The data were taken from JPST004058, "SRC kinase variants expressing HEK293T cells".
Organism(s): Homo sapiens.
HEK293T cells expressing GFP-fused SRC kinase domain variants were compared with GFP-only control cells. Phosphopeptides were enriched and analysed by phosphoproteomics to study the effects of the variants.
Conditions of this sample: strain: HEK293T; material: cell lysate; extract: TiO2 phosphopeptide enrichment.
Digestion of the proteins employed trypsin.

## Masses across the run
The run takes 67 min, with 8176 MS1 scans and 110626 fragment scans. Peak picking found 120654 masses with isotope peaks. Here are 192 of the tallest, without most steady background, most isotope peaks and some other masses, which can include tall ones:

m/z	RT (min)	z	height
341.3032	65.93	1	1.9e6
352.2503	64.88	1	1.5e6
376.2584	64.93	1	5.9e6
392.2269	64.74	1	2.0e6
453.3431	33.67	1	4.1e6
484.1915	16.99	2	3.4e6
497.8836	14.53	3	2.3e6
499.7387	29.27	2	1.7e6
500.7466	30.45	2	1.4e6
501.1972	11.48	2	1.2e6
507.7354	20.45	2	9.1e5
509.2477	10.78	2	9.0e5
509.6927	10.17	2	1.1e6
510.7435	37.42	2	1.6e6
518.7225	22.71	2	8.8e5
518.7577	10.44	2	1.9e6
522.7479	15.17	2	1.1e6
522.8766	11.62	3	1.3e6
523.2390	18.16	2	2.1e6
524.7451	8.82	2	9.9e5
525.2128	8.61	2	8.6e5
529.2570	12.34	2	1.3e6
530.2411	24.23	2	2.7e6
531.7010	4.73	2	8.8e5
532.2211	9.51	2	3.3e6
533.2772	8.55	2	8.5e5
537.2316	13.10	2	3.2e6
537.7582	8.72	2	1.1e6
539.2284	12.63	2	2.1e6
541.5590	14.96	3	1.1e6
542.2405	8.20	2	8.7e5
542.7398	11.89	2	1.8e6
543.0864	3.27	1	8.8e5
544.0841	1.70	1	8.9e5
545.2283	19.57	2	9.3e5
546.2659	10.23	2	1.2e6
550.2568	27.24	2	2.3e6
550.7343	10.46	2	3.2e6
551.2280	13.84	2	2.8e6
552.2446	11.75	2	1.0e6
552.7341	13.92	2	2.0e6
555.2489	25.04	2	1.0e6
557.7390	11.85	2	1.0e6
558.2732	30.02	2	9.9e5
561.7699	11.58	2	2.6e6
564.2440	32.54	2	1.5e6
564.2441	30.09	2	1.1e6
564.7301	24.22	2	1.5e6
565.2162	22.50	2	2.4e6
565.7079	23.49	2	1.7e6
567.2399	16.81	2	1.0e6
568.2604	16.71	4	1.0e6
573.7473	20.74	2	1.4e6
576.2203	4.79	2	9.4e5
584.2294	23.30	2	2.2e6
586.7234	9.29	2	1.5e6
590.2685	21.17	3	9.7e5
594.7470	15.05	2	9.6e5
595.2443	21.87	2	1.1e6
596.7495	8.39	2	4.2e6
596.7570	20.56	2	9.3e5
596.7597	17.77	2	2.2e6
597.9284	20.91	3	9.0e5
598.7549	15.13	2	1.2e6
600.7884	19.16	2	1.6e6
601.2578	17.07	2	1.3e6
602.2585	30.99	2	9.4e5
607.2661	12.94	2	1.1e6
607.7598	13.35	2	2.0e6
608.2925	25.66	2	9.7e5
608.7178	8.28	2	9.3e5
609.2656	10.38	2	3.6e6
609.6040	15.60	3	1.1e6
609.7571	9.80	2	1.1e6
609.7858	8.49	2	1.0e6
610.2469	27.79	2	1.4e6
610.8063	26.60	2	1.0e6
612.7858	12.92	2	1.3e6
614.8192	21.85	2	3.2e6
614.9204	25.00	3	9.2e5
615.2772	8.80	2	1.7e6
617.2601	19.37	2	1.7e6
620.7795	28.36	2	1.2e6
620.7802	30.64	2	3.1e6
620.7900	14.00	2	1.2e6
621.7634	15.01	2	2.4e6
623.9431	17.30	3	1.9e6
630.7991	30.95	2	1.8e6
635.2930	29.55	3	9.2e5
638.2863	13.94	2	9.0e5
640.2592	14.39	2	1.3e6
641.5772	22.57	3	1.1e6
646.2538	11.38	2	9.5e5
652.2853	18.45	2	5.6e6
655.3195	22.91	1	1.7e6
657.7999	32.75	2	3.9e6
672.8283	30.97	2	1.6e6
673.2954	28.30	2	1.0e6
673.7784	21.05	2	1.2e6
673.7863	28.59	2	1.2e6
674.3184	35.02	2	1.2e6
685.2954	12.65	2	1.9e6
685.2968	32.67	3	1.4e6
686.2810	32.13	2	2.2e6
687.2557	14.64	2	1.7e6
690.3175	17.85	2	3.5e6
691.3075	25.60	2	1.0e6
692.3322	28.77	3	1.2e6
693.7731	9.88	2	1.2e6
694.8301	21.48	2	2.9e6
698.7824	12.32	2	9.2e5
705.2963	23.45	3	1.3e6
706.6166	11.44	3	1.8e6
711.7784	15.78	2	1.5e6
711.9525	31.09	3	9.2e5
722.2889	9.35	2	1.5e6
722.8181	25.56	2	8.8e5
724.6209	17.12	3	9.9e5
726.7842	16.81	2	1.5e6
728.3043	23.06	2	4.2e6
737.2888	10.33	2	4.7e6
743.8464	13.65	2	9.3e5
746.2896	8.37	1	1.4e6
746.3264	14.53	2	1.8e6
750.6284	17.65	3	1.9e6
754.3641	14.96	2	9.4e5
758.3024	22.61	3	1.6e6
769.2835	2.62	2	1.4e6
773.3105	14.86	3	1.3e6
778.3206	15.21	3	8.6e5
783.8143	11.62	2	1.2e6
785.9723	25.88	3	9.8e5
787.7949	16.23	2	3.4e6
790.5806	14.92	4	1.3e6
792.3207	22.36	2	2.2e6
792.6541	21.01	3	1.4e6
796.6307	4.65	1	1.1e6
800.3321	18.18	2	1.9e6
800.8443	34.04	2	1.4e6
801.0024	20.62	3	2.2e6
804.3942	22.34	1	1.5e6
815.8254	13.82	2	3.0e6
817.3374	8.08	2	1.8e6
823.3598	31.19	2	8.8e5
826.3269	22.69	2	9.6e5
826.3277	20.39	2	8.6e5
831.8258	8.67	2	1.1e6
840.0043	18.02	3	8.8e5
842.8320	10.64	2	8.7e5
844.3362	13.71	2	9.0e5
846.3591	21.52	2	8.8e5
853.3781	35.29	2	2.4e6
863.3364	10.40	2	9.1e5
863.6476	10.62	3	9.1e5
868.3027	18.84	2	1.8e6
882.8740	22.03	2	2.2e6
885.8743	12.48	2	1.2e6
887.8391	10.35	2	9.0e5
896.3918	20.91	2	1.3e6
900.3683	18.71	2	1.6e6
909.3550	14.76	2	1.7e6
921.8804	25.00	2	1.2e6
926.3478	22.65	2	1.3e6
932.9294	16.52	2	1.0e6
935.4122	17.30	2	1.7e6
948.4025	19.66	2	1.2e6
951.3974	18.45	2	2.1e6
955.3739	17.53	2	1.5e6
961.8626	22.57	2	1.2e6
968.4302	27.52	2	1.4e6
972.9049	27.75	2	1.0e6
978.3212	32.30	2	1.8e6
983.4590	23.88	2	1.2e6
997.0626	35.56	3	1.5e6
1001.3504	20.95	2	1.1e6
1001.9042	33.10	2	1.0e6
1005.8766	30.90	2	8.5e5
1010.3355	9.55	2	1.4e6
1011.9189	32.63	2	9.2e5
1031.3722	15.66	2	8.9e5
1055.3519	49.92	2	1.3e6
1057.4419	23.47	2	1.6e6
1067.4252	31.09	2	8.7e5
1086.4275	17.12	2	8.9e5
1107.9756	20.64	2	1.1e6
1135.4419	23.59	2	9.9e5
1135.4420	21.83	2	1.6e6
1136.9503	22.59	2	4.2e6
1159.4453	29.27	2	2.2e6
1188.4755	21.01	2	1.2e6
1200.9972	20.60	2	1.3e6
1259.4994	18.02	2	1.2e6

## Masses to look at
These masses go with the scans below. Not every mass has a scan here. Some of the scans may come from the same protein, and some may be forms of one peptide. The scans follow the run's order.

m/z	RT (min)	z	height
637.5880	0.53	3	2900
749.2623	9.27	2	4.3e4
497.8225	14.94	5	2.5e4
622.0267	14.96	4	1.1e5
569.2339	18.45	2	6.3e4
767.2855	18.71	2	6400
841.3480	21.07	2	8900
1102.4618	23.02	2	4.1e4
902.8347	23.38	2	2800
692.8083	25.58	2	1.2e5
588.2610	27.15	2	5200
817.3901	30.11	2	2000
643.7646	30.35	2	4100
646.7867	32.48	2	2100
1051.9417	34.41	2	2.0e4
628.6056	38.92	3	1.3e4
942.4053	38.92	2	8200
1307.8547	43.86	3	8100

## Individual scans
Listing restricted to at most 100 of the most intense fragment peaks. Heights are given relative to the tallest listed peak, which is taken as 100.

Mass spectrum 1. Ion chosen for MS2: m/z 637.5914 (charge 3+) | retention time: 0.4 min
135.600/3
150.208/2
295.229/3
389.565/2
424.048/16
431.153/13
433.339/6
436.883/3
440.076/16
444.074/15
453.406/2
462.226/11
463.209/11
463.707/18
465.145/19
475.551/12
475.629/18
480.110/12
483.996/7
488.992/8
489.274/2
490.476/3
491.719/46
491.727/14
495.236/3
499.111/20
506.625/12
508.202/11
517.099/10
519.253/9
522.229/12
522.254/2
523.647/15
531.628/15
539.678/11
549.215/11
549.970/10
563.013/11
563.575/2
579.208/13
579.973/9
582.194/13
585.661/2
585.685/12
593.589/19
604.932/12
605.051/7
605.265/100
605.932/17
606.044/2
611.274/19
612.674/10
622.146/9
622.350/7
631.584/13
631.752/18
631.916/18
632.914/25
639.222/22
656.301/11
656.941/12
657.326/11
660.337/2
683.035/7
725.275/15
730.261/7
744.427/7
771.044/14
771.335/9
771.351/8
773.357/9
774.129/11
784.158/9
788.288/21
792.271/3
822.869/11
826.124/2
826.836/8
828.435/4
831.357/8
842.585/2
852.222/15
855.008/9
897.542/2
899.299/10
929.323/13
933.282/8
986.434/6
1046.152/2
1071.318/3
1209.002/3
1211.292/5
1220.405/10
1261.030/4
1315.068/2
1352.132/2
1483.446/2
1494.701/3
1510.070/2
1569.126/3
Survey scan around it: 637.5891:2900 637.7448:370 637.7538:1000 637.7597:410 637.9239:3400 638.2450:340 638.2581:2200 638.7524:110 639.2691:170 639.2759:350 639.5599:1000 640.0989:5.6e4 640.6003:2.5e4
Likeliest peptide: no peptide assigned

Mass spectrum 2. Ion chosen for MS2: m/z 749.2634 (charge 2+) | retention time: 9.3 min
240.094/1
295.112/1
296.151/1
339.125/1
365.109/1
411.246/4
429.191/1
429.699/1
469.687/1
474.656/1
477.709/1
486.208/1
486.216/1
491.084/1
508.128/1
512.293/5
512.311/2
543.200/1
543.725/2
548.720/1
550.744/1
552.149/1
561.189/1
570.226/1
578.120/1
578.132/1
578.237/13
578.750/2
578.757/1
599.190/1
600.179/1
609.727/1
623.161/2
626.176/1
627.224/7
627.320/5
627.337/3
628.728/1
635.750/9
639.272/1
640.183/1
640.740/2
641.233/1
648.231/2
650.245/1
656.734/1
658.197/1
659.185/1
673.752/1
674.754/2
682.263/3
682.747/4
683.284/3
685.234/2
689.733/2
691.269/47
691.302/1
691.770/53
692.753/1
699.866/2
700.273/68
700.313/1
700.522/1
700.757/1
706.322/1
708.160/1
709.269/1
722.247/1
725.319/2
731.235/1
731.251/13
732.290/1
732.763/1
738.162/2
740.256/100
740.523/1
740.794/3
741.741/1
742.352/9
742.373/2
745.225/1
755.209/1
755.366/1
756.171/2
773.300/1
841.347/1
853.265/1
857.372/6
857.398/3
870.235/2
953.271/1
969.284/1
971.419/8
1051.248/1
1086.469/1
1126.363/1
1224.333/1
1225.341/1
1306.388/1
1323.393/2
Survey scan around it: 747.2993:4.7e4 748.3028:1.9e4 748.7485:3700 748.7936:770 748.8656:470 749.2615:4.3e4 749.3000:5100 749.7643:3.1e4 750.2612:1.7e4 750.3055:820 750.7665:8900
Likeliest peptide: EDS[Phospho]DNDDDTHVR [very high, 99%]
Protein: Insulin receptor substrate 4 (IRS4, O14654)
Explained peaks: 411.25 = y3 | 512.29 = y4 | 627.32 = y5 | 742.35 = y6 | 857.37 = y7 | 429.19 = y7^2 | 971.42 = y8 | 486.22 = y8^2 | 543.73 = y9^2 | 627.22 = y10^2 | 756.17 = b6 | 1224.33 = b10 | 1323.39 = b11 | 725.32 = y6-NH3 | 578.24 = y10-H3PO4^2 | 635.75 = y11-H3PO4^2 | 658.20 = b6-H3PO4 | 738.16 = b6-H2O | 1126.36 = b10-H3PO4 | 700.27 = p-H3PO4^2 | 740.26 = p-H2O^2 | 1225.34 = b10 M+1

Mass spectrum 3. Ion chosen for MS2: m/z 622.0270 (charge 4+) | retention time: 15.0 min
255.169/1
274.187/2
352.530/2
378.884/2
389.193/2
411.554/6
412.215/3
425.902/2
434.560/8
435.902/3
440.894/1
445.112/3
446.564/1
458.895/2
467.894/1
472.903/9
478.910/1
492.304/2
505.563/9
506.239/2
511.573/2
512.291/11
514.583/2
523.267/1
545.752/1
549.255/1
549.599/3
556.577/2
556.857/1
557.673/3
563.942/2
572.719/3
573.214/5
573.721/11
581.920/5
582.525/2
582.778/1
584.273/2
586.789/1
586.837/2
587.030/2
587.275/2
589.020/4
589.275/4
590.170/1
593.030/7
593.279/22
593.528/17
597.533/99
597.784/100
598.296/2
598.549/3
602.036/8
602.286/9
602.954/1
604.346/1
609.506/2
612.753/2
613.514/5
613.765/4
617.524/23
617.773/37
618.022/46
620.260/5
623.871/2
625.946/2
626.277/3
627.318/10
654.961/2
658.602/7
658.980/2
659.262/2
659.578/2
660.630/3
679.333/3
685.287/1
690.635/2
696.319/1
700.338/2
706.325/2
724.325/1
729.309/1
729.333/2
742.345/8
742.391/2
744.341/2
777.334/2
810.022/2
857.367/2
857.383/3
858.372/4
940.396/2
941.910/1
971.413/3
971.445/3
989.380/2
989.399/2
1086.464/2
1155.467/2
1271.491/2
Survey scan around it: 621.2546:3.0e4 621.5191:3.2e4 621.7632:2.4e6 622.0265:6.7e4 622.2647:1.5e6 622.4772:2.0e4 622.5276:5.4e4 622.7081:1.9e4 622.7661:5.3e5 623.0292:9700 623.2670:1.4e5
Against scan 2, the neutral mass is about 987.57 Da heavier. The peaks in common include scan 2's y4, y5, y6, y7 and y8.
Likeliest peptide: RVPRPPEREDS[Phospho]DNDDDTHVR [high, 90%]
Protein: Insulin receptor substrate 4 (IRS4, O14654)
Explained peaks: 274.19 = y2 | 512.29 = y4 | 627.32 = y5 | 742.35 = y6 | 857.37 = y7 | 971.41 = y8 | 255.17 = b4^2 | 411.55 = b10^3 | 505.56 = b12^3 | 581.92 = b14^3 | 620.26 = b15^3 | 658.60 = b16^3 | 724.33 = y6-H2O | 1155.47 = y10-H3PO4 | 492.30 = b4-NH3 | 597.53 = p-H3PO4^4 | 617.52 = p-H2O^4 | 617.77 = p-NH3^4 | 597.78 = p-H3PO4^4 M+1 | 618.02 = p-NH3^4 M+1

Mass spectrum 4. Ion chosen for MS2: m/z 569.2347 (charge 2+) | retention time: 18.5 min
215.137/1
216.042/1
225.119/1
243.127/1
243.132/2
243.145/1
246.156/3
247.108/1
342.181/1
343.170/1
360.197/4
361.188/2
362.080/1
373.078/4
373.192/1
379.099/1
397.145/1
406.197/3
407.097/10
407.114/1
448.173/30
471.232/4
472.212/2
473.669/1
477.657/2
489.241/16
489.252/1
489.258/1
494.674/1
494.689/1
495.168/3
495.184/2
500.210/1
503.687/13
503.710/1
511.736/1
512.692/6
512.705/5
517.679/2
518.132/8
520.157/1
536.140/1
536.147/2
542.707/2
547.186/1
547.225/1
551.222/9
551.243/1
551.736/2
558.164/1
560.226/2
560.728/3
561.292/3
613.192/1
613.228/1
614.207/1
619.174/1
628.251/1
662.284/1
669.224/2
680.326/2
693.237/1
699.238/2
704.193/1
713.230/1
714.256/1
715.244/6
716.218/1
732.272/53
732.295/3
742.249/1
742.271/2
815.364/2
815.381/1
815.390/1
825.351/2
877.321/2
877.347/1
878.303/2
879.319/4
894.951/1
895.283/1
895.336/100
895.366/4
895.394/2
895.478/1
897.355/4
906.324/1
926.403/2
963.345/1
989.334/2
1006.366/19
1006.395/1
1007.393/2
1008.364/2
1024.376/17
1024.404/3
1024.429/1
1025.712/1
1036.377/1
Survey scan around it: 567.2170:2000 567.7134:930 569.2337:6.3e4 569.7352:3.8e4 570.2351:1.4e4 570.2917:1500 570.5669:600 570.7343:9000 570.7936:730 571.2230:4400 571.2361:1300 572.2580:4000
Likeliest peptide: LEYY[Phospho]ENAR [very high, 99%]
Protein: Insulin receptor substrate 4 (IRS4, O14654)
Explained peaks: 246.16 = y2 | 360.20 = y3 | 489.24 = y4 | 732.27 = y5 | 895.34 = y6 | 448.17 = y6^2 | 1024.38 = y7 | 512.69 = y7^2 | 243.13 = b2 | 406.20 = b3 | 963.35 = b7 | 343.17 = y3-NH3 | 471.23 = y4-H2O | 472.21 = y4-NH3 | 714.26 = y5-H2O | 715.24 = y5-NH3 | 877.32 = y6-H2O | 878.30 = y6-NH3 | 1006.37 = y7-H2O | 503.69 = y7-H2O^2 | 215.14 = a2 | 560.23 = p-H2O^2 | 560.73 = p-NH3^2 | 373.08 = internal-Y[Phospho]E | 407.10 = internal-YY[Phospho] | 518.13 = internal-EYY[Phospho]-H2O | 536.14 = internal-EYY[Phospho] | 216.04 = imm Y(ph)

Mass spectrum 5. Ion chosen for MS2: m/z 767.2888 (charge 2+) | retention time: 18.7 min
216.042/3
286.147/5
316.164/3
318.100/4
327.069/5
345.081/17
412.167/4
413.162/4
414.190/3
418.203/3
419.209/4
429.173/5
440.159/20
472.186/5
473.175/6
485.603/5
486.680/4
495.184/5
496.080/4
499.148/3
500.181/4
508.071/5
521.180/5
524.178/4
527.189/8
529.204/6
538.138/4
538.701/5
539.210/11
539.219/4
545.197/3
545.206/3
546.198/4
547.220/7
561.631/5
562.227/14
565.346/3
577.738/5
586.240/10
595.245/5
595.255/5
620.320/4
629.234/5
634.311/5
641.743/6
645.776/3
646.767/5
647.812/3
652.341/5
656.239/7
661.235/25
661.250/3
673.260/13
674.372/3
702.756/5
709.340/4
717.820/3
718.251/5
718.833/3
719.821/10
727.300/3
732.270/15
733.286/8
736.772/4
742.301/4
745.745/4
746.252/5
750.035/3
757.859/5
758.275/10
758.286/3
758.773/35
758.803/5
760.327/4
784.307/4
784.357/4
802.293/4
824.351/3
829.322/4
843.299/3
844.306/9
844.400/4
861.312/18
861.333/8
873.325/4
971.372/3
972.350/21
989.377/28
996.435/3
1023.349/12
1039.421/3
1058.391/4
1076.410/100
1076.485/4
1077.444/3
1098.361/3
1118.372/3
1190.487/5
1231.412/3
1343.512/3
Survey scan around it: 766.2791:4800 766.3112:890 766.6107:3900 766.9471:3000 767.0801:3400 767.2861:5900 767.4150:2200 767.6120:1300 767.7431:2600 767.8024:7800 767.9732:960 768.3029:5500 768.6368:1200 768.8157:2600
Likeliest peptide: Y[Phospho]TISQEAY[Phospho]DQR [very high, 99%]
Protein: Tubulin-folding cofactor B (TBCB, Q99426)
Explained peaks: 418.20 = y3 | 661.24 = y4 | 732.27 = y5 | 861.31 = y6 | 989.38 = y7 | 495.18 = y7^2 | 1076.41 = y8 | 538.70 = y8^2 | 595.25 = y9^2 | 645.78 = y10^2 | 345.08 = b2 | 545.20 = b4 | 673.26 = b5 | 802.29 = b6 | 873.33 = b7 | 1231.41 = b9 | 286.15 = y2-NH3 | 843.30 = y6-H2O | 971.37 = y7-H2O | 972.35 = y7-NH3 | 486.68 = y7-NH3^2 | 1058.39 = y8-H2O | 586.24 = y9-H2O^2 | 327.07 = b2-H2O | 440.16 = b3-H2O | 527.19 = b4-H2O | 656.24 = b5-NH3 | 1098.36 = b8-H2O | 216.04 = a1 | 758.29 = p-H2O^2 | 758.77 = p-NH3^2

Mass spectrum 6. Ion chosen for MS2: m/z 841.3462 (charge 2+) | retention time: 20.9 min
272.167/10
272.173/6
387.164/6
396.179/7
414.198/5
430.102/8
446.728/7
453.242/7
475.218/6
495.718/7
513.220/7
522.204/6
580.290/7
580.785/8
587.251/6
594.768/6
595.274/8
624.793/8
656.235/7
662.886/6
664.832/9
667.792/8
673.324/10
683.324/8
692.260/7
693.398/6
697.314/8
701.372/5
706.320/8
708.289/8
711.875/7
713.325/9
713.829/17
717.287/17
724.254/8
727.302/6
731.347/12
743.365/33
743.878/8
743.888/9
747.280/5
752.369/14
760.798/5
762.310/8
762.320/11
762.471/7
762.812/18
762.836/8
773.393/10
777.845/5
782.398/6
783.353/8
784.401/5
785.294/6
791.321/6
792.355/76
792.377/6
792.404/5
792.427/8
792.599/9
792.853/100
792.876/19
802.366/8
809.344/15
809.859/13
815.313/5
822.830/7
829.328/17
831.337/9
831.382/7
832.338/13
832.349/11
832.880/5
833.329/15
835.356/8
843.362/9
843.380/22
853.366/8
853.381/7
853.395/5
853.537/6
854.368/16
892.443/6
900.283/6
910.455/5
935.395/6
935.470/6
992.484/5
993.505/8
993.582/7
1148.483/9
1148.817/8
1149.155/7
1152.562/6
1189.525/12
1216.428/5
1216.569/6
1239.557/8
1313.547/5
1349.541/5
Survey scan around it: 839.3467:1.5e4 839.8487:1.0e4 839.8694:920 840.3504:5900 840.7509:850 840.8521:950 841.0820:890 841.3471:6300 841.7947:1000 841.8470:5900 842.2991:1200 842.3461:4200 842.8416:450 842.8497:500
Likeliest peptide: SAPAS[Phospho]PTHPGLM[Oxidation]S[Phospho]PR [moderate, 70%]; SAPASPT[Phospho]HPGLM[Oxidation]S[Phospho]PR [very low, 15%]; something unlisted [very low, 15%]
Protein: Forkhead box protein K1 (FOXK1, P85037)
Explained peaks, taking the likeliest candidate: 272.17 = y2 | 853.37 = y7 | 495.72 = y8^2 | 594.77 = y10^2 | 762.31 = y13^2 | 692.26 = b7 | 829.33 = b8 | 835.36 = y7-H2O | 892.44 = y8-H3PO4 | 446.73 = y8-H3PO4^2 | 993.51 = y9-H3PO4 | 713.33 = y13-H3PO4^2 | 731.35 = b8-H3PO4 | 792.36 = p-H3PO4^2 | 809.34 = p-CH4SO^2 | 832.34 = p-H2O^2 | 595.27 = y10^2 M+1

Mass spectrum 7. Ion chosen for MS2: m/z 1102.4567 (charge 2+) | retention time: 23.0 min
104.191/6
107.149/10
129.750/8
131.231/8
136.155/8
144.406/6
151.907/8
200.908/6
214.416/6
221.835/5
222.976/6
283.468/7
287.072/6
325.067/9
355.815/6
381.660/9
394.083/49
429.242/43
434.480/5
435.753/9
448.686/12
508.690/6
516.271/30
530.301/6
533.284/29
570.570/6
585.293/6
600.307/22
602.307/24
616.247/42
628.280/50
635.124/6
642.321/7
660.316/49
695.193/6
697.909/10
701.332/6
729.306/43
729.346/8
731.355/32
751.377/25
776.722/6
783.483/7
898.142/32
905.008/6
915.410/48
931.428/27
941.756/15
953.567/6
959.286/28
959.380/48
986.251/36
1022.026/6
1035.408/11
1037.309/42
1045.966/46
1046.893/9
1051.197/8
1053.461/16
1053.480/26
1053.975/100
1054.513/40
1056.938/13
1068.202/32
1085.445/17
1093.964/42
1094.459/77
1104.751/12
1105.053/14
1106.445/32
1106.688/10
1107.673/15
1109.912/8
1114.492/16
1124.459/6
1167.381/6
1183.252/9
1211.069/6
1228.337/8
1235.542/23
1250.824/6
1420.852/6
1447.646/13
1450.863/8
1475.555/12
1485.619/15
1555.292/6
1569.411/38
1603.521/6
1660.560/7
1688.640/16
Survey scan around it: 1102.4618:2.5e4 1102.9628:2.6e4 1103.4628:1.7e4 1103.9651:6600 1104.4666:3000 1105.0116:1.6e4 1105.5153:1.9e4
Likeliest peptide: LSSEVSGSGS[Phospho]GNFGEEGNPQGK [low, 40%]; LSSEVSGS[Phospho]GSGNFGEEGNPQGK [very low, 35%]; LSSEVS[Phospho]GSGSGNFGEEGNPQGK [very low, 10%]
Protein: Insulin receptor substrate 4 (IRS4, O14654)
Explained peaks, taking the likeliest candidate: 429.24 = y4 | 600.31 = y6 | 729.35 = y7 | 915.41 = y9 | 1688.64 = y17 | 660.32 = b7 | 1475.56 = b15 | 1053.46 = p-H3PO4^2

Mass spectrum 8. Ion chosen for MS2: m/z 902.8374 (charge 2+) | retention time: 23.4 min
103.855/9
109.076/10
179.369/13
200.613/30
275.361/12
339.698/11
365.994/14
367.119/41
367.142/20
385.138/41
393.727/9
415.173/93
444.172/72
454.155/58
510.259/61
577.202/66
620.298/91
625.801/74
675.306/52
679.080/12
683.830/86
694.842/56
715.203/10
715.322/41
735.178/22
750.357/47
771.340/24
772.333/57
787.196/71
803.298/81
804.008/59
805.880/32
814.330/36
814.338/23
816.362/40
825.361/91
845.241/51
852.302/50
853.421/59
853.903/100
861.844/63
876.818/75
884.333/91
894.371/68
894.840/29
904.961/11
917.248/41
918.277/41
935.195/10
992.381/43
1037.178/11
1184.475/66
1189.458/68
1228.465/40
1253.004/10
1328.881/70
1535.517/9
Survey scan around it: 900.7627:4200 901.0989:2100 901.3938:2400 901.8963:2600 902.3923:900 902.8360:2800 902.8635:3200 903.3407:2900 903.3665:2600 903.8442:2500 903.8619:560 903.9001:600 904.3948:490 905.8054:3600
Likeliest peptide: EADSSSDY[Phospho]VNM[Oxidation]DFTK [low, 60%]; something unlisted [low, 40%]
Protein: Insulin receptor substrate 4 (IRS4, O14654), if the peptide is right
Explained peaks: 510.26 = y4 | 771.34 = y6 | 1228.47 = y9 | 577.20 = b6 | 385.14 = b4-H2O | 917.25 = b8-H2O

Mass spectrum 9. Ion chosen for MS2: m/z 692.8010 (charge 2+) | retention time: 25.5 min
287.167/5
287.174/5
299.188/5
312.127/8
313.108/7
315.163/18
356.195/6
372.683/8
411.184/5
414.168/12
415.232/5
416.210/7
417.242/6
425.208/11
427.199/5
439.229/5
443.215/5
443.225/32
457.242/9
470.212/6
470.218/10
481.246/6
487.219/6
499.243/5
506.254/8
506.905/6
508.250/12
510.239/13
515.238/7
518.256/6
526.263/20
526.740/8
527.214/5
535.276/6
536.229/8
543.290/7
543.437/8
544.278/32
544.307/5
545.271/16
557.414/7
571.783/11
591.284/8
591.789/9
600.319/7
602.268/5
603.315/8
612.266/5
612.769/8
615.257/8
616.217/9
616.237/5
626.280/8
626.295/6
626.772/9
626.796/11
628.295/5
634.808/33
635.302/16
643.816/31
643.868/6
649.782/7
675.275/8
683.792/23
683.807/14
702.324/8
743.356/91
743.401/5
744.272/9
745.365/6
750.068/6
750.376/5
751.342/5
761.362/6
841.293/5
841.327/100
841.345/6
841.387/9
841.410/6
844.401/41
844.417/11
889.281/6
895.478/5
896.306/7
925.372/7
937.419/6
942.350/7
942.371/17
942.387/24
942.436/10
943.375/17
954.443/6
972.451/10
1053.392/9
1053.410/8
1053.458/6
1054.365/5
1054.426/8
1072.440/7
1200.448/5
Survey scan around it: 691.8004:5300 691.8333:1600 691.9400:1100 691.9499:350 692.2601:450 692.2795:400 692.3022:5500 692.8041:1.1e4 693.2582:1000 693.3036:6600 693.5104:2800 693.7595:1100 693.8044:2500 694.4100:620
Likeliest peptide: SGGLQTPEC[Carbamidomethyl]LS[Phospho]R [high, 90%]
Protein: Forkhead box protein K1 (FOXK1, P85037)
Explained peaks: 744.27 = y5 | 841.33 = y6 | 942.37 = y7 | 315.16 = b4 | 443.23 = b5 | 544.28 = b6 | 743.36 = y6-H3PO4 | 844.40 = y7-H3PO4 | 972.45 = y8-H3PO4 | 1053.41 = y8-NH3 | 527.21 = y8-NH3^2 | 571.78 = y10-H3PO4^2 | 612.27 = y10-NH3^2 | 425.21 = b5-H2O | 526.26 = b6-H2O | 415.23 = a5 | 643.82 = p-H3PO4^2 | 683.79 = p-H2O^2 | 356.20 = internal-GGLQ | 943.38 = y7 M+1

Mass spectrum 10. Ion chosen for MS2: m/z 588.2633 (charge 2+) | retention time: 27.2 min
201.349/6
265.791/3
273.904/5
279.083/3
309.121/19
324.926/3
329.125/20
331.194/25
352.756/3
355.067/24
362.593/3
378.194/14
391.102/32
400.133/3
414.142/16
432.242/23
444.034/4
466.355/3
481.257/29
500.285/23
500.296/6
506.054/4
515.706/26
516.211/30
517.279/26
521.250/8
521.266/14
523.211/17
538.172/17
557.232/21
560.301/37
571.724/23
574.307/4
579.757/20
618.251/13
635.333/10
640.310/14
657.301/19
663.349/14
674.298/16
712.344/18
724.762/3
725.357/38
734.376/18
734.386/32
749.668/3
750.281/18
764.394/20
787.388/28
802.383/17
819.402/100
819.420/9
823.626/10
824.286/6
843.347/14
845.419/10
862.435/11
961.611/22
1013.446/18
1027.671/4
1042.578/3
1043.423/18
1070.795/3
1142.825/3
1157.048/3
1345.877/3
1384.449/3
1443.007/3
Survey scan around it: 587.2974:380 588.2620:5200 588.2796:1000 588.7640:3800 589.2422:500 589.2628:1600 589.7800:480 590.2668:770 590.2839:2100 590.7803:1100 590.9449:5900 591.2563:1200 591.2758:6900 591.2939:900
Likeliest peptide: Y[Phospho]LGAMQVADK [very high, 99%]
Protein: Beta-catenin-like protein 1 (CTNNBL1, Q8WYA6)
Explained peaks: 432.24 = y4 | 560.30 = y5 | 819.40 = y8 | 414.14 = b3 | 843.35 = b7 | 802.38 = y8-NH3 | 329.13 = a2
Likely also present: DVVQAYPEVR, 2+, precursor 588.31. Ions: 500.29 = y4 | 663.35 = y5 | 734.39 = y6 | 862.44 = y7

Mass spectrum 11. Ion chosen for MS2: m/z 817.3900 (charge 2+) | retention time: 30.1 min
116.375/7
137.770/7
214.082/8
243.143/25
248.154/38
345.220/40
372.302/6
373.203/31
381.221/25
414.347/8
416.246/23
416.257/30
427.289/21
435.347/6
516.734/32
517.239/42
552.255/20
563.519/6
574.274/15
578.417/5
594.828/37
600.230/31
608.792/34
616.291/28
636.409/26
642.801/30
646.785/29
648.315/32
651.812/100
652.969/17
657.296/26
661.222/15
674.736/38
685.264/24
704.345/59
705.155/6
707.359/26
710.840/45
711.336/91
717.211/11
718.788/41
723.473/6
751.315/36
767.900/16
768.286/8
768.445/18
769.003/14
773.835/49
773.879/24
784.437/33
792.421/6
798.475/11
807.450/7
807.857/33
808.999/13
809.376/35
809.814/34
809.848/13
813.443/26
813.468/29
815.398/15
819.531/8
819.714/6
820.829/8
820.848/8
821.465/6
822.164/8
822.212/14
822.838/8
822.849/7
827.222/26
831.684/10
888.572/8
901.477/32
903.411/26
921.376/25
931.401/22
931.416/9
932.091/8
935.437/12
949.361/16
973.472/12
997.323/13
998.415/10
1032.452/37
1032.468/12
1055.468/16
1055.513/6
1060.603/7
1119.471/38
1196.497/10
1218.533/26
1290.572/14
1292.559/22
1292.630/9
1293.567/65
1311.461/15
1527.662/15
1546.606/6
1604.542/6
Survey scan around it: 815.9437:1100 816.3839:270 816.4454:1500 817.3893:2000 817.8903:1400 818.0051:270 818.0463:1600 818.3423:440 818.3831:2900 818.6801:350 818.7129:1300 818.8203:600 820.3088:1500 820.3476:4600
Likeliest peptide: VNKPMELY[Phospho]YAPTK [high, 85%]; something unlisted [very low, 15%]
Protein: E3 ubiquitin-protein ligase RING2 (RNF2, Q99496)
Explained peaks: 345.22 = y3 | 416.25 = y4 | 935.44 = y7 | 1292.56 = y10 | 646.79 = y10^2 | 710.84 = y11^2 | 1055.47 = b8 | 1218.53 = b9

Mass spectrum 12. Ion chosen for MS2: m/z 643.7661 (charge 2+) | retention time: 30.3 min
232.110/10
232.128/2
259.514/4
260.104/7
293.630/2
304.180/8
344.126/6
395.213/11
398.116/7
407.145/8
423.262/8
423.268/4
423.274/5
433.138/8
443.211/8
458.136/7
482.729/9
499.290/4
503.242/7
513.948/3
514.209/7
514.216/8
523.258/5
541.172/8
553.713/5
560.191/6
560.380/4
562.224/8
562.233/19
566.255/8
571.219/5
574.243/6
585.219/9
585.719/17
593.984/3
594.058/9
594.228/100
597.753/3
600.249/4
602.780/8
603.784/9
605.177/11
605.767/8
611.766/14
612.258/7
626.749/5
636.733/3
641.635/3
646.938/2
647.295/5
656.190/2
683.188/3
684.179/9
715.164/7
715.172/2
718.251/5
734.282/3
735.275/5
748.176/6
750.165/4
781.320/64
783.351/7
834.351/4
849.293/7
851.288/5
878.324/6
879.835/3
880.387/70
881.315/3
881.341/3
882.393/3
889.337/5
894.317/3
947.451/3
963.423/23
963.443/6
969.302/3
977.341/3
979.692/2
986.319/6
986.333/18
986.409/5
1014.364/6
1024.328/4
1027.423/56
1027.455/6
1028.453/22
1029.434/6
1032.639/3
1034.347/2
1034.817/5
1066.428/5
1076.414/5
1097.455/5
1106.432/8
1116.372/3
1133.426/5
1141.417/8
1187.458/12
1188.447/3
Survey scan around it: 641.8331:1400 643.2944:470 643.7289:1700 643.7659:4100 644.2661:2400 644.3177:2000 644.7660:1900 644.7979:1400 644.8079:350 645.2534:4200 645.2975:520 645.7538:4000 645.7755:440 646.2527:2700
Likeliest peptide: VC[Carbamidomethyl]M[Oxidation]VY[Phospho]DLYK [high, 90%]; VC[Carbamidomethyl]M[Oxidation]VYDLY[Phospho]K [very low, 5%]
Protein: Bifunctional purine biosynthesis protein ATIC (ATIC, P31939)
Explained peaks, taking the likeliest candidate: 423.26 = y3 | 781.32 = y5 | 880.39 = y6 | 1027.42 = y7 | 514.22 = y7^2 | 1187.46 = y8 | 594.23 = y8^2 | 260.10 = b2 | 407.15 = b3 | 977.34 = b7 | 963.42 = y7-CH4SO | 562.23 = y8-CH4SO^2 | 585.22 = y8-H2O^2 | 585.72 = y8-NH3^2 | 1076.41 = b8-CH4SO | 232.11 = a2 | 611.77 = p-CH4SO^2 | 458.14 = internal-VY[Phospho]D | 571.22 = internal-VY[Phospho]DL

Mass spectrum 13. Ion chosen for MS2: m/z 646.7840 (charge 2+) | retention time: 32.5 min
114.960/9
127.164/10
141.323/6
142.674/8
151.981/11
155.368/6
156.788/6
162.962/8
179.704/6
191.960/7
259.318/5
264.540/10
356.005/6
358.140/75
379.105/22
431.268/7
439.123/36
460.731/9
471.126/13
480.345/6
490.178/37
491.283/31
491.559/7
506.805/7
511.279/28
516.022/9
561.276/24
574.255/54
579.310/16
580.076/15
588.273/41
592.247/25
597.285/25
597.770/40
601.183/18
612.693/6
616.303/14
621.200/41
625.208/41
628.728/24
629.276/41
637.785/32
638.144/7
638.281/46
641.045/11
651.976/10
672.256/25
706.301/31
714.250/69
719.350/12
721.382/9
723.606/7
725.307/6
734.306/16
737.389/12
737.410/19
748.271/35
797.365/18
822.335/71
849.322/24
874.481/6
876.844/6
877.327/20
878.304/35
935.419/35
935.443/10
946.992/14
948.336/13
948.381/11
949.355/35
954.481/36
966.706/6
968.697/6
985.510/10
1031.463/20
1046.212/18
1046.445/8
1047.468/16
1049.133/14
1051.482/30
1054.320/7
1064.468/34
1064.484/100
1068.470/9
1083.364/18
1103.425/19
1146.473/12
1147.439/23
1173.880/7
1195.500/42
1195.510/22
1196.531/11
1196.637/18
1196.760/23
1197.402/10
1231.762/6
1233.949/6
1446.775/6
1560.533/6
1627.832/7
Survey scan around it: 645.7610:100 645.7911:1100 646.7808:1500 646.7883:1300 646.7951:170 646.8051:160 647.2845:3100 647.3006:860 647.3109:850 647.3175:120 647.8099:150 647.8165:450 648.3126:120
Relative to scan 11, the neutral mass is about 341.21 Da lighter. Recurring here: scan 11's y7. Moved by the same mass: scan 11's b8 to 714.25 (b5 here), b9 to 877.33 (b6 here).
Likeliest peptide: PMELY[Phospho]YAPTK [very high, 99%]
Protein: E3 ubiquitin-protein ligase RING2 (RNF2, Q99496)
Explained peaks: 579.31 = y5 | 822.34 = y6 | 935.42 = y7 | 1064.47 = y8 | 1195.51 = y9 | 358.14 = b3 | 714.25 = b5 | 877.33 = b6 | 948.34 = b7 | 1146.47 = b9 | 1046.45 = y8-H2O | 849.32 = a6 | 637.79 = p-H2O^2 | 638.28 = p-NH3^2

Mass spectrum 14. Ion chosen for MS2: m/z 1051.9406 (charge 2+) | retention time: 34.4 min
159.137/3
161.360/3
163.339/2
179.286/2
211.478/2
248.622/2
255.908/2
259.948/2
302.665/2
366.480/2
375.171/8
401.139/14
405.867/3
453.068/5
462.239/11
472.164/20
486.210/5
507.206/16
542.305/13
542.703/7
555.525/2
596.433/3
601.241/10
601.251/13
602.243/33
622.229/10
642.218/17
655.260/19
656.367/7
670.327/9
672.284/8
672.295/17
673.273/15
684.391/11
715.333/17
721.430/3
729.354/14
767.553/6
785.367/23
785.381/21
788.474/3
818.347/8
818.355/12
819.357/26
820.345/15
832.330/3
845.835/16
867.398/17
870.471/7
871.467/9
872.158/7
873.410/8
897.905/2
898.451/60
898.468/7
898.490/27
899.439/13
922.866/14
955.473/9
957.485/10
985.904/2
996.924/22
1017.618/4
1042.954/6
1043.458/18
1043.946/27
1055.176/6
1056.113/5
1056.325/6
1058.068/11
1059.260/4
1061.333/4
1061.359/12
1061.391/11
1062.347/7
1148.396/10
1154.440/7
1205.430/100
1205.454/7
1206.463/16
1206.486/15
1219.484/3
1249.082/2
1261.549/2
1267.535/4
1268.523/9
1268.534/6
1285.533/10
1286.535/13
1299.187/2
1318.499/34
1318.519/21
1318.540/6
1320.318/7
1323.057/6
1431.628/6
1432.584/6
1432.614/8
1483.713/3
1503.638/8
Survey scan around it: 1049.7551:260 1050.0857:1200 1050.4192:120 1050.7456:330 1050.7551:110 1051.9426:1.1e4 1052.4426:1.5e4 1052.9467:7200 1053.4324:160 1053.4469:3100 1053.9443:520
Likeliest peptide: LDQEDALLGSY[Phospho]PVDDGC[Carbamidomethyl]R [very high, 99%]
Protein: Tubulin-folding cofactor B (TBCB, Q99426)
Explained peaks: 507.21 = y4 | 622.23 = y5 | 818.35 = y7 | 1061.39 = y8 | 1148.40 = y9 | 1205.43 = y10 | 1318.52 = y11 | 601.25 = b5 | 672.28 = b6 | 785.37 = b7 | 898.45 = b8 | 955.47 = b9 | 1285.53 = b11 | 655.26 = b6-NH3 | 1267.54 = b11-H2O | 1268.52 = b11-NH3 | 1042.95 = p-H2O^2 | 1268.53 = b11-H2O M+1 | 1286.54 = b11 M+1

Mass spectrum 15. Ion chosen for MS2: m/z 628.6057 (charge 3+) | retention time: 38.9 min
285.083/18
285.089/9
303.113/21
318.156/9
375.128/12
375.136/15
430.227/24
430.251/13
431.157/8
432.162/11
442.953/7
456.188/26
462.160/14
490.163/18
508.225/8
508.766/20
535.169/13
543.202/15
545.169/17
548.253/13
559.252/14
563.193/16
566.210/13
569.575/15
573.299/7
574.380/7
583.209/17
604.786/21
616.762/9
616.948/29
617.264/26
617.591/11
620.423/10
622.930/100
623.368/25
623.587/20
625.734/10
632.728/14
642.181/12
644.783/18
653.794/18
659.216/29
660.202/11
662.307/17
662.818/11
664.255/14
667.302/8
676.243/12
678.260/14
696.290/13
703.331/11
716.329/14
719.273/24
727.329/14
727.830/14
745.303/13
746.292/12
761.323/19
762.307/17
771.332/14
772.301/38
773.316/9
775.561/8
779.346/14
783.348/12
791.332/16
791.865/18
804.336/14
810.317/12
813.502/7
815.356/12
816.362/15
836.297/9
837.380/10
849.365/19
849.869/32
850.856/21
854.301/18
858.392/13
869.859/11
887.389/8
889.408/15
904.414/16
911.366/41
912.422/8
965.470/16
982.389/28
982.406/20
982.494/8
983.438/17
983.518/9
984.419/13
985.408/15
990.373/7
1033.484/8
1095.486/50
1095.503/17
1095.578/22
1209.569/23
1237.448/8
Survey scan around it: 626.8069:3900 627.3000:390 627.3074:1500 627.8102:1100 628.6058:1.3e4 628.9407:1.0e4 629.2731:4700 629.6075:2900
Likeliest peptide: WDEMNILATY[Phospho]HPADK [very high, 99%]
Protein: Protein phosphatase inhibitor 2 (PPP1R2, P41236)
Explained peaks: 430.23 = y4 | 810.32 = y6 | 911.37 = y7 | 456.19 = y7^2 | 982.41 = y8 | 1095.49 = y9 | 548.25 = y9^2 | 604.79 = y10^2 | 727.33 = y12^2 | 849.37 = y14^2 | 431.16 = b3 | 676.24 = b5 | 783.35 = y13-NH3^2 | 659.22 = b5-NH3 | 772.30 = b6-NH3 | 719.27 = b11-NH3^2 | 622.93 = p-NH3^3 | 375.14 = internal-EMN | 490.16 = internal-DEMN | 727.83 = y12^2 M+1 | 849.87 = y14^2 M+1

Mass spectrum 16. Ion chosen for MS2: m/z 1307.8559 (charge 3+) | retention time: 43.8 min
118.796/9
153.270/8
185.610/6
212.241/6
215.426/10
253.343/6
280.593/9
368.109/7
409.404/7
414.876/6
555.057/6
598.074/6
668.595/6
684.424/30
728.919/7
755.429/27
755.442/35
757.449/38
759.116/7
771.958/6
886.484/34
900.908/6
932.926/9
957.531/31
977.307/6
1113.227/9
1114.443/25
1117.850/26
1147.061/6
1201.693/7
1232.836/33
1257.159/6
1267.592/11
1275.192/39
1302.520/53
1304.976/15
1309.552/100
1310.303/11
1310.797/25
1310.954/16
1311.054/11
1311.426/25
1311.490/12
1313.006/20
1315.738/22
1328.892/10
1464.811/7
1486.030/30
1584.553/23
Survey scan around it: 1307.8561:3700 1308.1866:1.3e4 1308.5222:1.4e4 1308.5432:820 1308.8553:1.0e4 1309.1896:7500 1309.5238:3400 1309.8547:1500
Likeliest peptide: IDEPSTPY[Phospho]HSMMGDDEDAC[Carbamidomethyl]SDTEATEAMAPDILAR [very low, 15%]; IDEPST[Phospho]PYHSMMGDDEDAC[Carbamidomethyl]SDTEATEAMAPDILAR [very low, 10%]; IDEPSTPYHSMMGDDEDAC[Carbamidomethyl]SDTEAT[Phospho]EAMAPDILAR [very low, 10%]; IDEPS[Phospho]TPYHSMMGDDEDAC[Carbamidomethyl]SDTEATEAMAPDILAR [very low, 10%]; something unlisted [low, 55%]
Protein: Protein phosphatase inhibitor 2 (PPP1R2, P41236), if the peptide is right
Explained peaks, taking the likeliest candidate: 755.44 = y7 | 886.48 = y8 | 957.53 = y9 | 1275.19 = p-H3PO4^3

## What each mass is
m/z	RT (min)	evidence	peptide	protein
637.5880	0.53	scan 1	not assigned	-
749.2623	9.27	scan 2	EDS[Phospho]DNDDDTHVR	IRS4
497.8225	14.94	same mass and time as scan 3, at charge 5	RVPRPPEREDS[Phospho]DNDDDTHVR	IRS4
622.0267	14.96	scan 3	RVPRPPEREDS[Phospho]DNDDDTHVR	IRS4
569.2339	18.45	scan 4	LEYY[Phospho]ENAR	IRS4
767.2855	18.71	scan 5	Y[Phospho]TISQEAY[Phospho]DQR	TBCB
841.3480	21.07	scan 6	SAPAS[Phospho]PTHPGLM[Oxidation]S[Phospho]PR (site uncertain)	FOXK1
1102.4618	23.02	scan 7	LSSEVSGSGS[Phospho]GNFGEEGNPQGK (site uncertain)	IRS4
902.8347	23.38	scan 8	EADSSSDY[Phospho]VNM[Oxidation]DFTK (uncertain)	IRS4, if the peptide is right
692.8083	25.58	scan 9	SGGLQTPEC[Carbamidomethyl]LS[Phospho]R	FOXK1
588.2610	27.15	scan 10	Y[Phospho]LGAMQVADK	CTNNBL1
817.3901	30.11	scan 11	VNKPMELY[Phospho]YAPTK	RNF2
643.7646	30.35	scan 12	VC[Carbamidomethyl]M[Oxidation]VY[Phospho]DLYK (site uncertain)	ATIC
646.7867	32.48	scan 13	PMELY[Phospho]YAPTK	RNF2
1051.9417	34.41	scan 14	LDQEDALLGSY[Phospho]PVDDGC[Carbamidomethyl]R	TBCB
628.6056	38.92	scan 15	WDEMNILATY[Phospho]HPADK	PPP1R2
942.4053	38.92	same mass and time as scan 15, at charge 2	WDEMNILATY[Phospho]HPADK	PPP1R2
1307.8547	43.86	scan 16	IDEPSTPY[Phospho]HSMMGDDEDAC[Carbamidomethyl]SDTEATEAMAPDILAR (only a guess)	PPP1R2, if the peptide is right

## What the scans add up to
- Scans 2, 3, 4 and 7: 4 peptides of Insulin receptor substrate 4 (IRS4, O14654). These scans cover residues 109-116, 456-477 and 1221-1240 of its 1257 residues. Scan 8 may belong here too.
- Scans 5 and 14: 2 peptides of Tubulin-folding cofactor B (TBCB, Q99426). These scans cover residues 67-84 and 107-117 of its 244 residues.
- Scans 6 and 9: 2 peptides of Forkhead box protein K1 (FOXK1, P85037). These scans cover residues 416-442 of its 733 residues.
- Scans 11 and 13: 2 peptides of E3 ubiquitin-protein ligase RING2 (RNF2, Q99496). These scans cover residues 321-333 of its 336 residues.